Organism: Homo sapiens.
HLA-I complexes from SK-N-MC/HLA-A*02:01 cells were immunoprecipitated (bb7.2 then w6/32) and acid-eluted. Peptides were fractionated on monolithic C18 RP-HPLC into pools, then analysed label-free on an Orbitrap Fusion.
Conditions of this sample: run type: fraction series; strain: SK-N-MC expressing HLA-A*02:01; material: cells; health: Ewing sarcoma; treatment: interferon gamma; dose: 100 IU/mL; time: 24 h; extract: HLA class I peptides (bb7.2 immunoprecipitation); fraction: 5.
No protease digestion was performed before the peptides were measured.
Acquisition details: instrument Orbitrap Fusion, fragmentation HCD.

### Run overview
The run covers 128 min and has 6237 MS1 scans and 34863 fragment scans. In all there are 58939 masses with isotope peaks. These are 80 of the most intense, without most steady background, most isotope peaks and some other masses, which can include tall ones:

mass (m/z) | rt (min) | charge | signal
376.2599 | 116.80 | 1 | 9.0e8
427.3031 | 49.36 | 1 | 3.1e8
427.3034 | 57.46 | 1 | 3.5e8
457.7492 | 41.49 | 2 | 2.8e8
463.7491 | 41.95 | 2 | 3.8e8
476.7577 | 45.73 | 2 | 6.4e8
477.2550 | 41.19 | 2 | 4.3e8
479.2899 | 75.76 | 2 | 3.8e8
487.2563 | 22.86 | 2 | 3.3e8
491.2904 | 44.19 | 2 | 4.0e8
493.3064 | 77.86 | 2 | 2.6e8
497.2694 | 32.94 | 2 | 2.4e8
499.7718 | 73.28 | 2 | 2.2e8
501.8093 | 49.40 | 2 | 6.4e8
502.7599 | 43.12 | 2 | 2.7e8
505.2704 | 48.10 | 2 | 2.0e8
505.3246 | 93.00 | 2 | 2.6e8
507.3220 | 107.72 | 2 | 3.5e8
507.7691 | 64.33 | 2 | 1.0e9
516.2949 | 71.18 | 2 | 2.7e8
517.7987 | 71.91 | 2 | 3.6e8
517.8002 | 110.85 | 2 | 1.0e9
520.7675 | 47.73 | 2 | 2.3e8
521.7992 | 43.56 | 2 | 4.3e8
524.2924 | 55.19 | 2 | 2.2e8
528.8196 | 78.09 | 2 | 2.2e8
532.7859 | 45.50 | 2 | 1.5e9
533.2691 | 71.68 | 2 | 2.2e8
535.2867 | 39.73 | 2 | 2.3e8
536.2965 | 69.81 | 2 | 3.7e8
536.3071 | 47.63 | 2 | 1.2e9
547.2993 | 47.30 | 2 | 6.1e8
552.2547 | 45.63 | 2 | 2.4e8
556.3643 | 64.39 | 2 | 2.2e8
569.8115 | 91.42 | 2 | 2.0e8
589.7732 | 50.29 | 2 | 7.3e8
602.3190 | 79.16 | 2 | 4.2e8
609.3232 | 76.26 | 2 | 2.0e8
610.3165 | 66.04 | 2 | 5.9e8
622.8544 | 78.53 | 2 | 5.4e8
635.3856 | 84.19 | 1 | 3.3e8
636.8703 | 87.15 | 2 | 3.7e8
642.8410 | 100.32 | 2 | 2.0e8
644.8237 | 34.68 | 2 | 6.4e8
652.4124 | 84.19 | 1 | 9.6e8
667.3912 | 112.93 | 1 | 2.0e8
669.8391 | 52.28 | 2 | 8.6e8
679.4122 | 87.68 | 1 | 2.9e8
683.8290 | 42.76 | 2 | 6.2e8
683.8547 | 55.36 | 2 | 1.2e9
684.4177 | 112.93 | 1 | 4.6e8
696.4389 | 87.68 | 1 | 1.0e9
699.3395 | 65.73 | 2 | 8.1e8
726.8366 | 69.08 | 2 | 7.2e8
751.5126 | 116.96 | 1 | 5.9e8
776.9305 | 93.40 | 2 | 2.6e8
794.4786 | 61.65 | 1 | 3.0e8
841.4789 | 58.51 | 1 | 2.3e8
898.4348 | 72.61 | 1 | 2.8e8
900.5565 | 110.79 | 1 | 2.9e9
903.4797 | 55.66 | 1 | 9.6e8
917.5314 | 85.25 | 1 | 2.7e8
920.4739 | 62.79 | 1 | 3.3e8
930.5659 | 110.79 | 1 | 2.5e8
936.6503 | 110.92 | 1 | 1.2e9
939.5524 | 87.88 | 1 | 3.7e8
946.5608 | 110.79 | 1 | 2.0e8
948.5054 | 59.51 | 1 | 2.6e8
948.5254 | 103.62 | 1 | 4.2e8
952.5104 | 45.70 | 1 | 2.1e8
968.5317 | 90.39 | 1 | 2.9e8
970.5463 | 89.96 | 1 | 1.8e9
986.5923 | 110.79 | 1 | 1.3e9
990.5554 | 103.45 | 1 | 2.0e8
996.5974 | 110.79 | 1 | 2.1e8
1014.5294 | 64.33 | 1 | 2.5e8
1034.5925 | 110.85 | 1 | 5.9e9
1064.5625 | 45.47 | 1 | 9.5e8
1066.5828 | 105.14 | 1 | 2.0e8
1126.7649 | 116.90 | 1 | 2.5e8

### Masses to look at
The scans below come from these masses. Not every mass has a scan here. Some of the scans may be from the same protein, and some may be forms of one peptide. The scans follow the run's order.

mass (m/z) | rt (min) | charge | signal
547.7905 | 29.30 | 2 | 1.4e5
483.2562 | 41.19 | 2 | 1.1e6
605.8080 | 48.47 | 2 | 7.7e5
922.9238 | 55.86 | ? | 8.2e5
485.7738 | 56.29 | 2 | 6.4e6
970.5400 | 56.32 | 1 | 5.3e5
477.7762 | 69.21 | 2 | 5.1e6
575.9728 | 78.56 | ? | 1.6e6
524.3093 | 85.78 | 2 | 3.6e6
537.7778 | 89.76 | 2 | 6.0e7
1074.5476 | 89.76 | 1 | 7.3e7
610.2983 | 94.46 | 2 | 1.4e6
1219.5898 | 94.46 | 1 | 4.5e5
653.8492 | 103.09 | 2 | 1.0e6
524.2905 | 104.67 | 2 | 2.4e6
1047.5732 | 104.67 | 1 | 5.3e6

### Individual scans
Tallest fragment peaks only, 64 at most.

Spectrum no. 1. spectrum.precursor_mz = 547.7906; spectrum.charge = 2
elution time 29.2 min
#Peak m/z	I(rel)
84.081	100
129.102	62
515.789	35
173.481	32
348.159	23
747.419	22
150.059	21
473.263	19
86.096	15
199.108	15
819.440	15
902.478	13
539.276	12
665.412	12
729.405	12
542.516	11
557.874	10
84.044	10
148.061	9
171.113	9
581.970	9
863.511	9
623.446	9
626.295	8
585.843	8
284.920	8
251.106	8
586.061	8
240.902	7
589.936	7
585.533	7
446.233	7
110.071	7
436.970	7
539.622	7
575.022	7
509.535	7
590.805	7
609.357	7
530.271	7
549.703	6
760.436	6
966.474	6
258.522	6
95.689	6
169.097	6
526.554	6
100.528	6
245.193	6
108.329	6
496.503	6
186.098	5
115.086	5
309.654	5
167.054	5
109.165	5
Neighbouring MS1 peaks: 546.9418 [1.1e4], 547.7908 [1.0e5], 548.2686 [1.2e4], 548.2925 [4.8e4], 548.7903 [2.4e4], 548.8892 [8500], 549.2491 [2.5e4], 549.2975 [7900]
Interpreted peaks:
| m/z | ion |
|---|---|
| 84.081 | imm(K-NH3) |
| 515.789 | precursor-CH4SO++ |
| 348.159 | y3 |
| 747.419 | b6 |
| 150.059 | y1 |
| 473.263 | b8++ |
| 86.096 | imm(L/I) |
| 819.440 | y7 |
| 902.478 | y8-CH4SO |
| 539.276 | precursor-NH3++ |
| 729.405 | b6-H2O |
| 251.106 | y2 |
| 966.474 | y8 |
Proposed peptide: KM(+15.99)TRITPTM
Confidence in the match: 95%
Source protein: Protein phosphatase 1 regulatory subunit 1A (PPP1R1A, Q13522)

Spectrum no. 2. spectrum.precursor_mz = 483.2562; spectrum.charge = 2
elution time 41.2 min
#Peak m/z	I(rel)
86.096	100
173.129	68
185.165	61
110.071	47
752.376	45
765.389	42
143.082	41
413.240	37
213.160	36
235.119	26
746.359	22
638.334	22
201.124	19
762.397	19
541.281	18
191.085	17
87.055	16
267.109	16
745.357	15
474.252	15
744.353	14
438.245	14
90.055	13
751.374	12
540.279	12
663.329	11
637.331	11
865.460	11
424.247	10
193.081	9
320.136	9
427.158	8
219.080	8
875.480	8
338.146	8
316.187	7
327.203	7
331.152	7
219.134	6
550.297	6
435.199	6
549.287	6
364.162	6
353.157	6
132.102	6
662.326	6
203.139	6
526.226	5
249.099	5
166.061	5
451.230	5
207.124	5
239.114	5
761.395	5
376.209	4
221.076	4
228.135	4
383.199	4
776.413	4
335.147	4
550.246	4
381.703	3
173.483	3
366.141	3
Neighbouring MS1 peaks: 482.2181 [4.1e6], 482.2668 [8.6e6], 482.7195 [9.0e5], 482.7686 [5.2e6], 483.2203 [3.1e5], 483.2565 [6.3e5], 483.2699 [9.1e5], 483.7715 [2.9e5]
Interpreted peaks:
| m/z | ion |
|---|---|
| 86.096 | imm(L/I) |
| 173.129 | a2 |
| 110.071 | imm(H) |
| 765.389 | y7 |
| 413.240 | y4 |
| 201.124 | b2 |
| 474.252 | precursor-H2O++ |
| 316.187 | y3 |
| 219.134 | y2 |
| 550.297 | y5 |
| 353.157 | int. SQH |
| 132.102 | y1 |
| 383.199 | y7++ |
| 335.147 | int. SQH-H2O |
Proposed peptide: SLSQHPPSL
Confidence in the match: 99%
Source protein: Ribosomal RNA-processing protein 8 (RRP8, O43159)
Further peaks fit a co-eluting peptide: VLNPHEALA [z=2] - y1 90.055, y2 203.139, b2 213.160, b3 327.203, y5 540.279, y6 637.331, y7 751.374, b7 761.395

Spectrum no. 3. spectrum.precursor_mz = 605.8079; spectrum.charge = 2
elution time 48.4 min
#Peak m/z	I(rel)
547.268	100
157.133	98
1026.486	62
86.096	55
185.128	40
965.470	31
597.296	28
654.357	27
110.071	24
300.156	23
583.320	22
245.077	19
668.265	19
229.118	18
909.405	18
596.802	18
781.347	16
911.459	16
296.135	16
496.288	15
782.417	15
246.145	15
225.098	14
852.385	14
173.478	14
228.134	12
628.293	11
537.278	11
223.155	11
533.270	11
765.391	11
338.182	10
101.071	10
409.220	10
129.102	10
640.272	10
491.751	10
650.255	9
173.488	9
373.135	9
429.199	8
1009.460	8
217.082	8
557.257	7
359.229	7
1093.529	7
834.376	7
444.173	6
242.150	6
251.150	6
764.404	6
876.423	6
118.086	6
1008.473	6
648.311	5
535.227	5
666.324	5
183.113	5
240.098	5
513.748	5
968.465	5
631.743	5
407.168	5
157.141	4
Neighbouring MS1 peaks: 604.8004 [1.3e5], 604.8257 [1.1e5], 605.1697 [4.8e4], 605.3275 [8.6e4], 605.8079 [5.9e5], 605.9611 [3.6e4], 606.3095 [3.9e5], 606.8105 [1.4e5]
Interpreted peaks:
| m/z | ion |
|---|---|
| 547.268 | b10++ |
| 157.133 | a2 |
| 1026.486 | y9 |
| 86.096 | imm(L/I) |
| 185.128 | b2 |
| 965.470 | b9 |
| 597.296 | precursor-NH3++ |
| 654.357 | y6 |
| 110.071 | imm(H) |
| 300.156 | b3 |
| 583.320 | y5 |
| 245.077 | int. DE |
| 229.118 | y2-NH3 |
| 596.802 | precursor-H2O++ |
| 911.459 | y8 |
| 296.135 | int. ASH |
| 496.288 | y4 |
| 782.417 | y7 |
| 246.145 | y2 |
| 225.098 | int. SH |
| 852.385 | b8 |
| 228.134 | y2-H2O |
| 628.293 | b6 |
| 223.155 | int. HI-CO |
| 765.391 | y7-NH3 |
| 338.182 | int. SHI |
| 101.071 | imm(Q) |
| 409.220 | int. ASHI |
| 373.135 | int. DEQ |
| 429.199 | b4 |
| 1009.460 | y9-NH3 |
| 217.082 | int. DE-CO |
| 557.257 | b5 |
| 359.229 | y3 |
| 1093.529 | b10 |
| 834.376 | b8-H2O |
| 444.173 | int. DEQA |
| 242.150 | int. IQ |
| 251.150 | int. HI |
| 764.404 | y7-H2O |
| 118.086 | y1 |
| 1008.473 | y9-H2O |
| 513.748 | y9++ |
Proposed peptide: ALDEQASHIQV
Confidence in the match: 99%
Source protein: Coiled-coil domain-containing protein 184 (CCDC184, Q52MB2)

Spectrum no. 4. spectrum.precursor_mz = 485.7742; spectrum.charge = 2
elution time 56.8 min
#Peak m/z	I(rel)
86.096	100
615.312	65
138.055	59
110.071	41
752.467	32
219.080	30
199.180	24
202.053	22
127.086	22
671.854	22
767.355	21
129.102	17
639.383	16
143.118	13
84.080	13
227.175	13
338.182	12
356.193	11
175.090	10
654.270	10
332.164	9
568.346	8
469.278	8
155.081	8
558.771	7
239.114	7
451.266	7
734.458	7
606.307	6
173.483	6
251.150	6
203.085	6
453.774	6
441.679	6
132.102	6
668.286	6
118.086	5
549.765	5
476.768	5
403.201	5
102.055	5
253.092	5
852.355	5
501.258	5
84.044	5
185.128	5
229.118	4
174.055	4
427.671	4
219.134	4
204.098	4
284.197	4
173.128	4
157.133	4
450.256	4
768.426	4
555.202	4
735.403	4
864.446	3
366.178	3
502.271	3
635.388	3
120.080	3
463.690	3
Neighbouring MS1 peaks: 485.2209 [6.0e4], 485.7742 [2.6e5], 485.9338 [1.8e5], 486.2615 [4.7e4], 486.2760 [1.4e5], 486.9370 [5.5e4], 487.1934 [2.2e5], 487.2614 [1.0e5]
Interpreted peaks:
| m/z | ion |
|---|---|
| 86.096 | imm(L/I) |
| 110.071 | imm(H) |
| 752.467 | y7 |
| 219.080 | b2 |
| 639.383 | y6 |
| 338.182 | y3-H2O |
| 356.193 | y3 |
| 332.164 | b3 |
| 568.346 | y5 |
| 469.278 | y4 |
| 155.081 | b2-CH4SO |
| 451.266 | y4-H2O |
| 734.458 | y7-H2O |
| 453.774 | precursor-CH4SO++ |
| 118.086 | y1 |
| 476.768 | precursor-H2O++ |
| 403.201 | b4 |
| 219.134 | y2 |
| 284.197 | int. LAV |
| 450.256 | y8++ |
| 502.271 | b5 |
Proposed peptide: AM(+15.99)LAVLHTV
Confidence in the match: 99%
Source protein: Autophagy-related protein 101 (ATG101, Q9BSB4)

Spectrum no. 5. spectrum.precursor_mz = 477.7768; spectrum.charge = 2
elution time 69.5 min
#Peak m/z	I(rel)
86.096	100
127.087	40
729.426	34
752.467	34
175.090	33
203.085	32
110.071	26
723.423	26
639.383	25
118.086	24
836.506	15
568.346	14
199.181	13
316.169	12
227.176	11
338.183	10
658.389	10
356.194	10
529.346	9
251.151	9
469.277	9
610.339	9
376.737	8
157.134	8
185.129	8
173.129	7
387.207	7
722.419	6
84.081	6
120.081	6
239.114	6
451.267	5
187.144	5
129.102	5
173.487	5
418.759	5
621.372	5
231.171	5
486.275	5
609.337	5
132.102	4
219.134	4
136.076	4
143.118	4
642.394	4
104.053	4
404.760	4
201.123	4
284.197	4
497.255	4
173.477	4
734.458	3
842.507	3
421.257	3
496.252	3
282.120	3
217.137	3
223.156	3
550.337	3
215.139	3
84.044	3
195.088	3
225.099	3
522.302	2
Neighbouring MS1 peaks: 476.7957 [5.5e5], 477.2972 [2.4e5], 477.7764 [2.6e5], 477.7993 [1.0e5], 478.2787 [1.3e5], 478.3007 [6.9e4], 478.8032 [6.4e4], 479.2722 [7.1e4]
Relative to scan 4, the neutral mass is about 15.99 Da lighter. Recurring here: scan 4's y1, y2, y3, y4, y5, y6 and y7. Shifted by that mass: that scan's b2 to 203.085, b3 to 316.169, b4 to 387.207, b5 to 486.275.
Interpreted peaks:
| m/z | ion |
|---|---|
| 86.096 | imm(L/I) |
| 752.467 | y7 |
| 175.090 | a2 |
| 203.085 | b2 |
| 110.071 | imm(H) |
| 639.383 | y6 |
| 118.086 | y1 |
| 568.346 | y5 |
| 316.169 | b3 |
| 338.183 | y3-H2O |
| 356.194 | y3 |
| 251.151 | int. LH |
| 469.277 | y4 |
| 376.737 | y7++ |
| 157.134 | int. LA-CO |
| 185.129 | int. LA |
| 387.207 | b4 |
| 239.114 | int. HT |
| 451.267 | y4-H2O |
| 621.372 | y6-H2O |
| 486.275 | b5 |
| 219.134 | y2 |
| 104.053 | imm(M) |
| 201.123 | y2-H2O |
| 284.197 | int. LAV |
| 734.458 | y7-H2O |
| 421.257 | int. AVLH |
| 223.156 | int. LH-CO |
| 550.337 | y5-H2O |
Proposed peptide: AMLAVLHTV
Confidence in the match: 99%
Source protein: Autophagy-related protein 101 (ATG101, Q9BSB4)

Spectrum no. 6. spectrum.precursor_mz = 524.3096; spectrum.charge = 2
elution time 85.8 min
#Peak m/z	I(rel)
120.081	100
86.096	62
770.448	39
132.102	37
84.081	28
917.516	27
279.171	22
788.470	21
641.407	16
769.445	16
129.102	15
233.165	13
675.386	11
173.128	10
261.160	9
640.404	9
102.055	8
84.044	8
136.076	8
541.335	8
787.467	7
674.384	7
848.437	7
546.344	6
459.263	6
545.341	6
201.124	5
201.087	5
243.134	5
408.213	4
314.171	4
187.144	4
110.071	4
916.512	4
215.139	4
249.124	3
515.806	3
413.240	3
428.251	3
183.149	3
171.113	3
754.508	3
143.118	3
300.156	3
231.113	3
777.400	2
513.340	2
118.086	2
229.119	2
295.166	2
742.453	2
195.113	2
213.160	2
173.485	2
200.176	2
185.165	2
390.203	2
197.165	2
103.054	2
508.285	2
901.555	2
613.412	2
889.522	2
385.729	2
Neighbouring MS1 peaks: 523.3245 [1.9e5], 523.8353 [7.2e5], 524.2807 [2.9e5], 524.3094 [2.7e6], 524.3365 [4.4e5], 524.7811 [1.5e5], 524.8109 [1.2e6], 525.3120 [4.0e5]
Interpreted peaks:
| m/z | ion |
|---|---|
| 120.081 | imm(F) |
| 86.096 | imm(L/I) |
| 132.102 | y1 |
| 84.081 | imm(K-NH3) |
| 279.171 | y2 |
| 769.445 | b7 |
| 261.160 | y2-H2O |
| 640.404 | b6 |
| 102.055 | imm(E) |
| 84.044 | imm(E-H2O) |
| 541.335 | b5 |
| 201.124 | int. VE-CO |
| 201.087 | int. AE |
| 243.134 | int. EL |
| 408.213 | y3 |
| 314.171 | int. AEL |
| 916.512 | b8 |
| 215.139 | int. EL-CO |
| 413.240 | int. VAEL |
| 428.251 | b4 |
| 171.113 | int. VA |
| 143.118 | int. VA-CO |
| 300.156 | int. VAE |
| 513.340 | a5 |
| 229.119 | int. VE |
| 213.160 | int. LV |
| 200.176 | a2 |
| 185.165 | int. LV-CO |
| 390.203 | y3-H2O |
Proposed peptide: KVAELVEFL
Confidence in the match: 99%
Source protein: Melanoma-associated antigen C2 (MAGEC2, Q9UBF1)

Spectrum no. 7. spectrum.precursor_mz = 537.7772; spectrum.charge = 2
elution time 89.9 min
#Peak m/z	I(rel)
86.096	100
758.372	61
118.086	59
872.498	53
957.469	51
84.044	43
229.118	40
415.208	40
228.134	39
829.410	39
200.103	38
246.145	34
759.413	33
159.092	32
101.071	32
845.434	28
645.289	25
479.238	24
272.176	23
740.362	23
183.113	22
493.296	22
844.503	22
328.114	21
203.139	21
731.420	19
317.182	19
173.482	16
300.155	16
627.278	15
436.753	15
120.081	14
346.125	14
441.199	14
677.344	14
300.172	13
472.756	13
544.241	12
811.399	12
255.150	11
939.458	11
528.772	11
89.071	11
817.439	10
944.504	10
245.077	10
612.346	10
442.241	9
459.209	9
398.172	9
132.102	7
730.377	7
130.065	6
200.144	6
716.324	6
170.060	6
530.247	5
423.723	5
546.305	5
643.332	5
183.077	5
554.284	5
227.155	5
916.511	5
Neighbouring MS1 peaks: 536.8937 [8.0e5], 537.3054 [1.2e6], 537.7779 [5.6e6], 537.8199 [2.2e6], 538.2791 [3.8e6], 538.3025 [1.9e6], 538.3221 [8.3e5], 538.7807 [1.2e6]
Interpreted peaks:
| m/z | ion |
|---|---|
| 86.096 | imm(L/I) |
| 758.372 | b6 |
| 118.086 | y1 |
| 957.469 | b8 |
| 84.044 | imm(E-H2O) |
| 229.118 | y2-NH3 |
| 228.134 | y2-H2O |
| 829.410 | b7 |
| 200.103 | int. AQ |
| 246.145 | y2 |
| 159.092 | imm(W) |
| 101.071 | imm(Q) |
| 645.289 | b5 |
| 272.176 | a2 |
| 740.362 | b6-H2O |
| 328.114 | int. DET-H2O |
| 317.182 | y3 |
| 300.155 | y3-NH3 |
| 627.278 | b5-H2O |
| 346.125 | int. DET |
| 300.172 | b2 |
| 544.241 | b4 |
| 811.399 | b7-H2O |
| 939.458 | b8-H2O |
| 528.772 | precursor-H2O++ |
| 245.077 | int. DE |
| 459.209 | int. LDET |
| 730.377 | a6 |
| 643.332 | y6-NH3 |
Proposed peptide: WLDETLAQV
Confidence in the match: 99%
Source protein: Kelch-like protein 8 (KLHL8, Q9P2G9)

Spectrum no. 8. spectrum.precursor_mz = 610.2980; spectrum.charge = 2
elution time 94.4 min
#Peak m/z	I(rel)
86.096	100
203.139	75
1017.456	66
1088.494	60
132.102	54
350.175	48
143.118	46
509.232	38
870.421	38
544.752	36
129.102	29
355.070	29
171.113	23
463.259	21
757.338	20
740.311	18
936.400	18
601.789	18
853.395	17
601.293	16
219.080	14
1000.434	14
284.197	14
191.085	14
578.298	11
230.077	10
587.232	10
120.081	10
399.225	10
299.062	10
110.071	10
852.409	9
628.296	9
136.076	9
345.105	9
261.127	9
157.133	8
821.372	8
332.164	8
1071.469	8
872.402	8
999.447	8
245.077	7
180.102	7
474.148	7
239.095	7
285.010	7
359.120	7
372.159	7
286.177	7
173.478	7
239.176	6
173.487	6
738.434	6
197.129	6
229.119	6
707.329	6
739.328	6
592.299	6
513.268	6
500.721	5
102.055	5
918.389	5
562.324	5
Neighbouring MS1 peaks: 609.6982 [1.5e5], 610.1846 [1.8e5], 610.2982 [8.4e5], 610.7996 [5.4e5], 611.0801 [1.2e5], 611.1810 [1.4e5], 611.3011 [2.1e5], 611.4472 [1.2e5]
Interpreted peaks:
| m/z | ion |
|---|---|
| 86.096 | imm(L/I) |
| 203.139 | y2 |
| 1017.456 | b9 |
| 1088.494 | b10 |
| 132.102 | y1 |
| 350.175 | y3 |
| 143.118 | a2 |
| 870.421 | b8 |
| 171.113 | b2 |
| 463.259 | y4 |
| 757.338 | b7 |
| 740.311 | b7-NH3 |
| 936.400 | y8 |
| 601.789 | precursor-NH3++ |
| 853.395 | b8-NH3 |
| 601.293 | precursor-H2O++ |
| 219.080 | int. M(+15.99)A |
| 1000.434 | b9-NH3 |
| 284.197 | b3 |
| 191.085 | int. M(+15.99)A-CO |
| 578.298 | precursor-CH4SO++ |
| 230.077 | int. DN |
| 399.225 | b4 |
| 852.409 | b8-H2O |
| 628.296 | b6 |
| 345.105 | int. DND |
| 261.127 | int. IM(+15.99) |
| 821.372 | y7 |
| 332.164 | y3-H2O |
| 1071.469 | b10-NH3 |
| 872.402 | y8-CH4SO |
| 999.447 | b9-H2O |
| 245.077 | int. DE |
| 474.148 | int. DNDE |
| 359.120 | int. NDE |
| 286.177 | y3-CH4SO |
| 229.119 | int. LD |
| 707.329 | y6 |
| 739.328 | b7-H2O |
| 592.299 | y5 |
| 513.268 | b5 |
| 102.055 | imm(E) |
| 918.389 | y8-H2O |
Proposed peptide: GLLDNDEIM(+15.99)AL
Confidence in the match: 99%
Source protein: Uncharacterized protein C3orf38 (C3orf38, Q5JPI3)

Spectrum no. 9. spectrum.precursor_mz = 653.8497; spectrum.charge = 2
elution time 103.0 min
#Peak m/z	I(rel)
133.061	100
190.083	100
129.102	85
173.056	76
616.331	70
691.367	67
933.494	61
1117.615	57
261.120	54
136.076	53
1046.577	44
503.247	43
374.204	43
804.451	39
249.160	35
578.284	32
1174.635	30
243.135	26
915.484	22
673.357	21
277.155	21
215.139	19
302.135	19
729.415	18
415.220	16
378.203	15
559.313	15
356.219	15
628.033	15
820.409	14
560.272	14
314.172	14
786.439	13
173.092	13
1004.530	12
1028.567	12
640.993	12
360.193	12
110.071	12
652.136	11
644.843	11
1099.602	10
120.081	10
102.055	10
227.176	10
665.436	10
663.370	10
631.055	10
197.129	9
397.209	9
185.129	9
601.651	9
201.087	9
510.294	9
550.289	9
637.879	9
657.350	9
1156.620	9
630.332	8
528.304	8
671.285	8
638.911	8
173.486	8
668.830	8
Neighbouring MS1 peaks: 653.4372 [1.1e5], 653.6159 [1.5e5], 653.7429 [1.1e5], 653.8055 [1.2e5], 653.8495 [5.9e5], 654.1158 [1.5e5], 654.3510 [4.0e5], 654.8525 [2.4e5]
Interpreted peaks:
| m/z | ion |
|---|---|
| 133.061 | y1 |
| 190.083 | y2 |
| 173.056 | y2-NH3 |
| 616.331 | y6 |
| 691.367 | b6 |
| 933.494 | b8 |
| 1117.615 | b10 |
| 261.120 | y3 |
| 136.076 | imm(Y) |
| 1046.577 | b9 |
| 503.247 | y5 |
| 374.204 | y4 |
| 804.451 | b7 |
| 249.160 | a2 |
| 578.284 | b5 |
| 1174.635 | b11 |
| 243.135 | int. EI |
| 915.484 | b8-H2O |
| 673.357 | b6-H2O |
| 277.155 | b2 |
| 215.139 | int. LT |
| 302.135 | int. TAE |
| 729.415 | y7 |
| 415.220 | int. LTAE |
| 378.203 | b3 |
| 356.219 | int. EIL |
| 560.272 | b5-H2O |
| 314.172 | int. AEI |
| 786.439 | b7-H2O |
| 173.092 | int. TA |
| 1028.567 | b9-H2O |
| 360.193 | b3-H2O |
| 644.843 | precursor-H2O++ |
| 1099.602 | b10-H2O |
| 102.055 | imm(E) |
| 227.176 | int. IL |
| 663.370 | a6 |
| 197.129 | int. LT-H2O |
| 185.129 | int. LA |
| 201.087 | int. AE |
| 550.289 | a5 |
| 1156.620 | b11-H2O |
Proposed peptide: YLTAEILELAGN
Confidence in the match: 99%
Source protein: Histone H2A type 1-A (H2AC1, Q96QV6) (or a close relative)

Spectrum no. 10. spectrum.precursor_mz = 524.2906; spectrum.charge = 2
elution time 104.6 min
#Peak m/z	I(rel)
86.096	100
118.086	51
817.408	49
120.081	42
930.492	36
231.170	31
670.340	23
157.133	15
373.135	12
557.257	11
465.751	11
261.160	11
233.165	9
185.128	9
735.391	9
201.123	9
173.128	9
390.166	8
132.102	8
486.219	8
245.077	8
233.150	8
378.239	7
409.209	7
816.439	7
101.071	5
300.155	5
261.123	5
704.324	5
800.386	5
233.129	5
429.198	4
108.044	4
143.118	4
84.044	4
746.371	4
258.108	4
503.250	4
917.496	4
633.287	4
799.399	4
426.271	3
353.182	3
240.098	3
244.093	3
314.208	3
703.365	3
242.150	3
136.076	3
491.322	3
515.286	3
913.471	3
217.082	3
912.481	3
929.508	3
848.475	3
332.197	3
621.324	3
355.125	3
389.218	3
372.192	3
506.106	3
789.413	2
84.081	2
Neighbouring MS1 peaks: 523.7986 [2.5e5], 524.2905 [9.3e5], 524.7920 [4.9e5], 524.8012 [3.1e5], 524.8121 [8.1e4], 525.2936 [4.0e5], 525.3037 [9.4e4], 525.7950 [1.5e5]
Interpreted peaks:
| m/z | ion |
|---|---|
| 86.096 | imm(L/I) |
| 118.086 | y1 |
| 817.408 | b7 |
| 120.081 | imm(F) |
| 930.492 | b8 |
| 231.170 | y2 |
| 670.340 | b6 |
| 157.133 | a2 |
| 373.135 | int. DEQ |
| 557.257 | b5 |
| 261.160 | int. LF |
| 233.165 | int. LF-CO |
| 185.128 | b2 |
| 486.219 | int. LDEQ |
| 245.077 | int. DE |
| 378.239 | y3 |
| 101.071 | imm(Q) |
| 300.155 | b3 |
| 800.386 | b7-NH3 |
| 429.198 | b4 |
| 84.044 | imm(E-H2O) |
| 258.108 | int. EQ |
| 799.399 | b7-H2O |
| 240.098 | int. EQ-H2O |
| 242.150 | int. QL |
| 491.322 | y4 |
| 515.286 | precursor-H2O++ |
| 913.471 | b8-NH3 |
| 217.082 | int. DE-CO |
| 912.481 | b8-H2O |
| 355.125 | int. DEQ-H2O |
| 389.218 | int. QLF |
| 789.413 | a7 |
Proposed peptide: ALDEQLFLV
Confidence in the match: 99%
Source protein: Janus kinase and microtubule-interacting protein 2 (JAKMIP2, Q96AA8)

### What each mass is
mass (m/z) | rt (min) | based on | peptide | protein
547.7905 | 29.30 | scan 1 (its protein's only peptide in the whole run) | KM(+15.99)TRITPTM | PPP1R1A (rests on one peptide)
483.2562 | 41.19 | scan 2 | SLSQHPPSL | RRP8
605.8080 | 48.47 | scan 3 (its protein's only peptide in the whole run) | ALDEQASHIQV | CCDC184 (rests on one peptide)
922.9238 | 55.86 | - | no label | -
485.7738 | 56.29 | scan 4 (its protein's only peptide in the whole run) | AM(+15.99)LAVLHTV | ATG101 (rests on one peptide)
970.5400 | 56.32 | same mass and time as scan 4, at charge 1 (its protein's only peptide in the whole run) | AM(+15.99)LAVLHTV | ATG101 (rests on one peptide)
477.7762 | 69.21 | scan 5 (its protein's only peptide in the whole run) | AMLAVLHTV | ATG101 (rests on one peptide)
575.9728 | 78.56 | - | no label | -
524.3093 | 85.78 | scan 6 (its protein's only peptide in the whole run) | KVAELVEFL | MAGEC2 (rests on one peptide)
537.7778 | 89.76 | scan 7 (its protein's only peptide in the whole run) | WLDETLAQV | KLHL8 (rests on one peptide)
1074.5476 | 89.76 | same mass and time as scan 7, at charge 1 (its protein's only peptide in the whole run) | WLDETLAQV | KLHL8 (rests on one peptide)
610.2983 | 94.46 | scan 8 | GLLDNDEIM(+15.99)AL | C3orf38
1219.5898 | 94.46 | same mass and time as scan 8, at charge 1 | GLLDNDEIM(+15.99)AL | C3orf38
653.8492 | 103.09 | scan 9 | YLTAEILELAGN | H2AC1 (or a close relative)
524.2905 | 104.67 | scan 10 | ALDEQLFLV | JAKMIP2
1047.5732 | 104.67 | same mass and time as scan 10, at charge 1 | ALDEQLFLV | JAKMIP2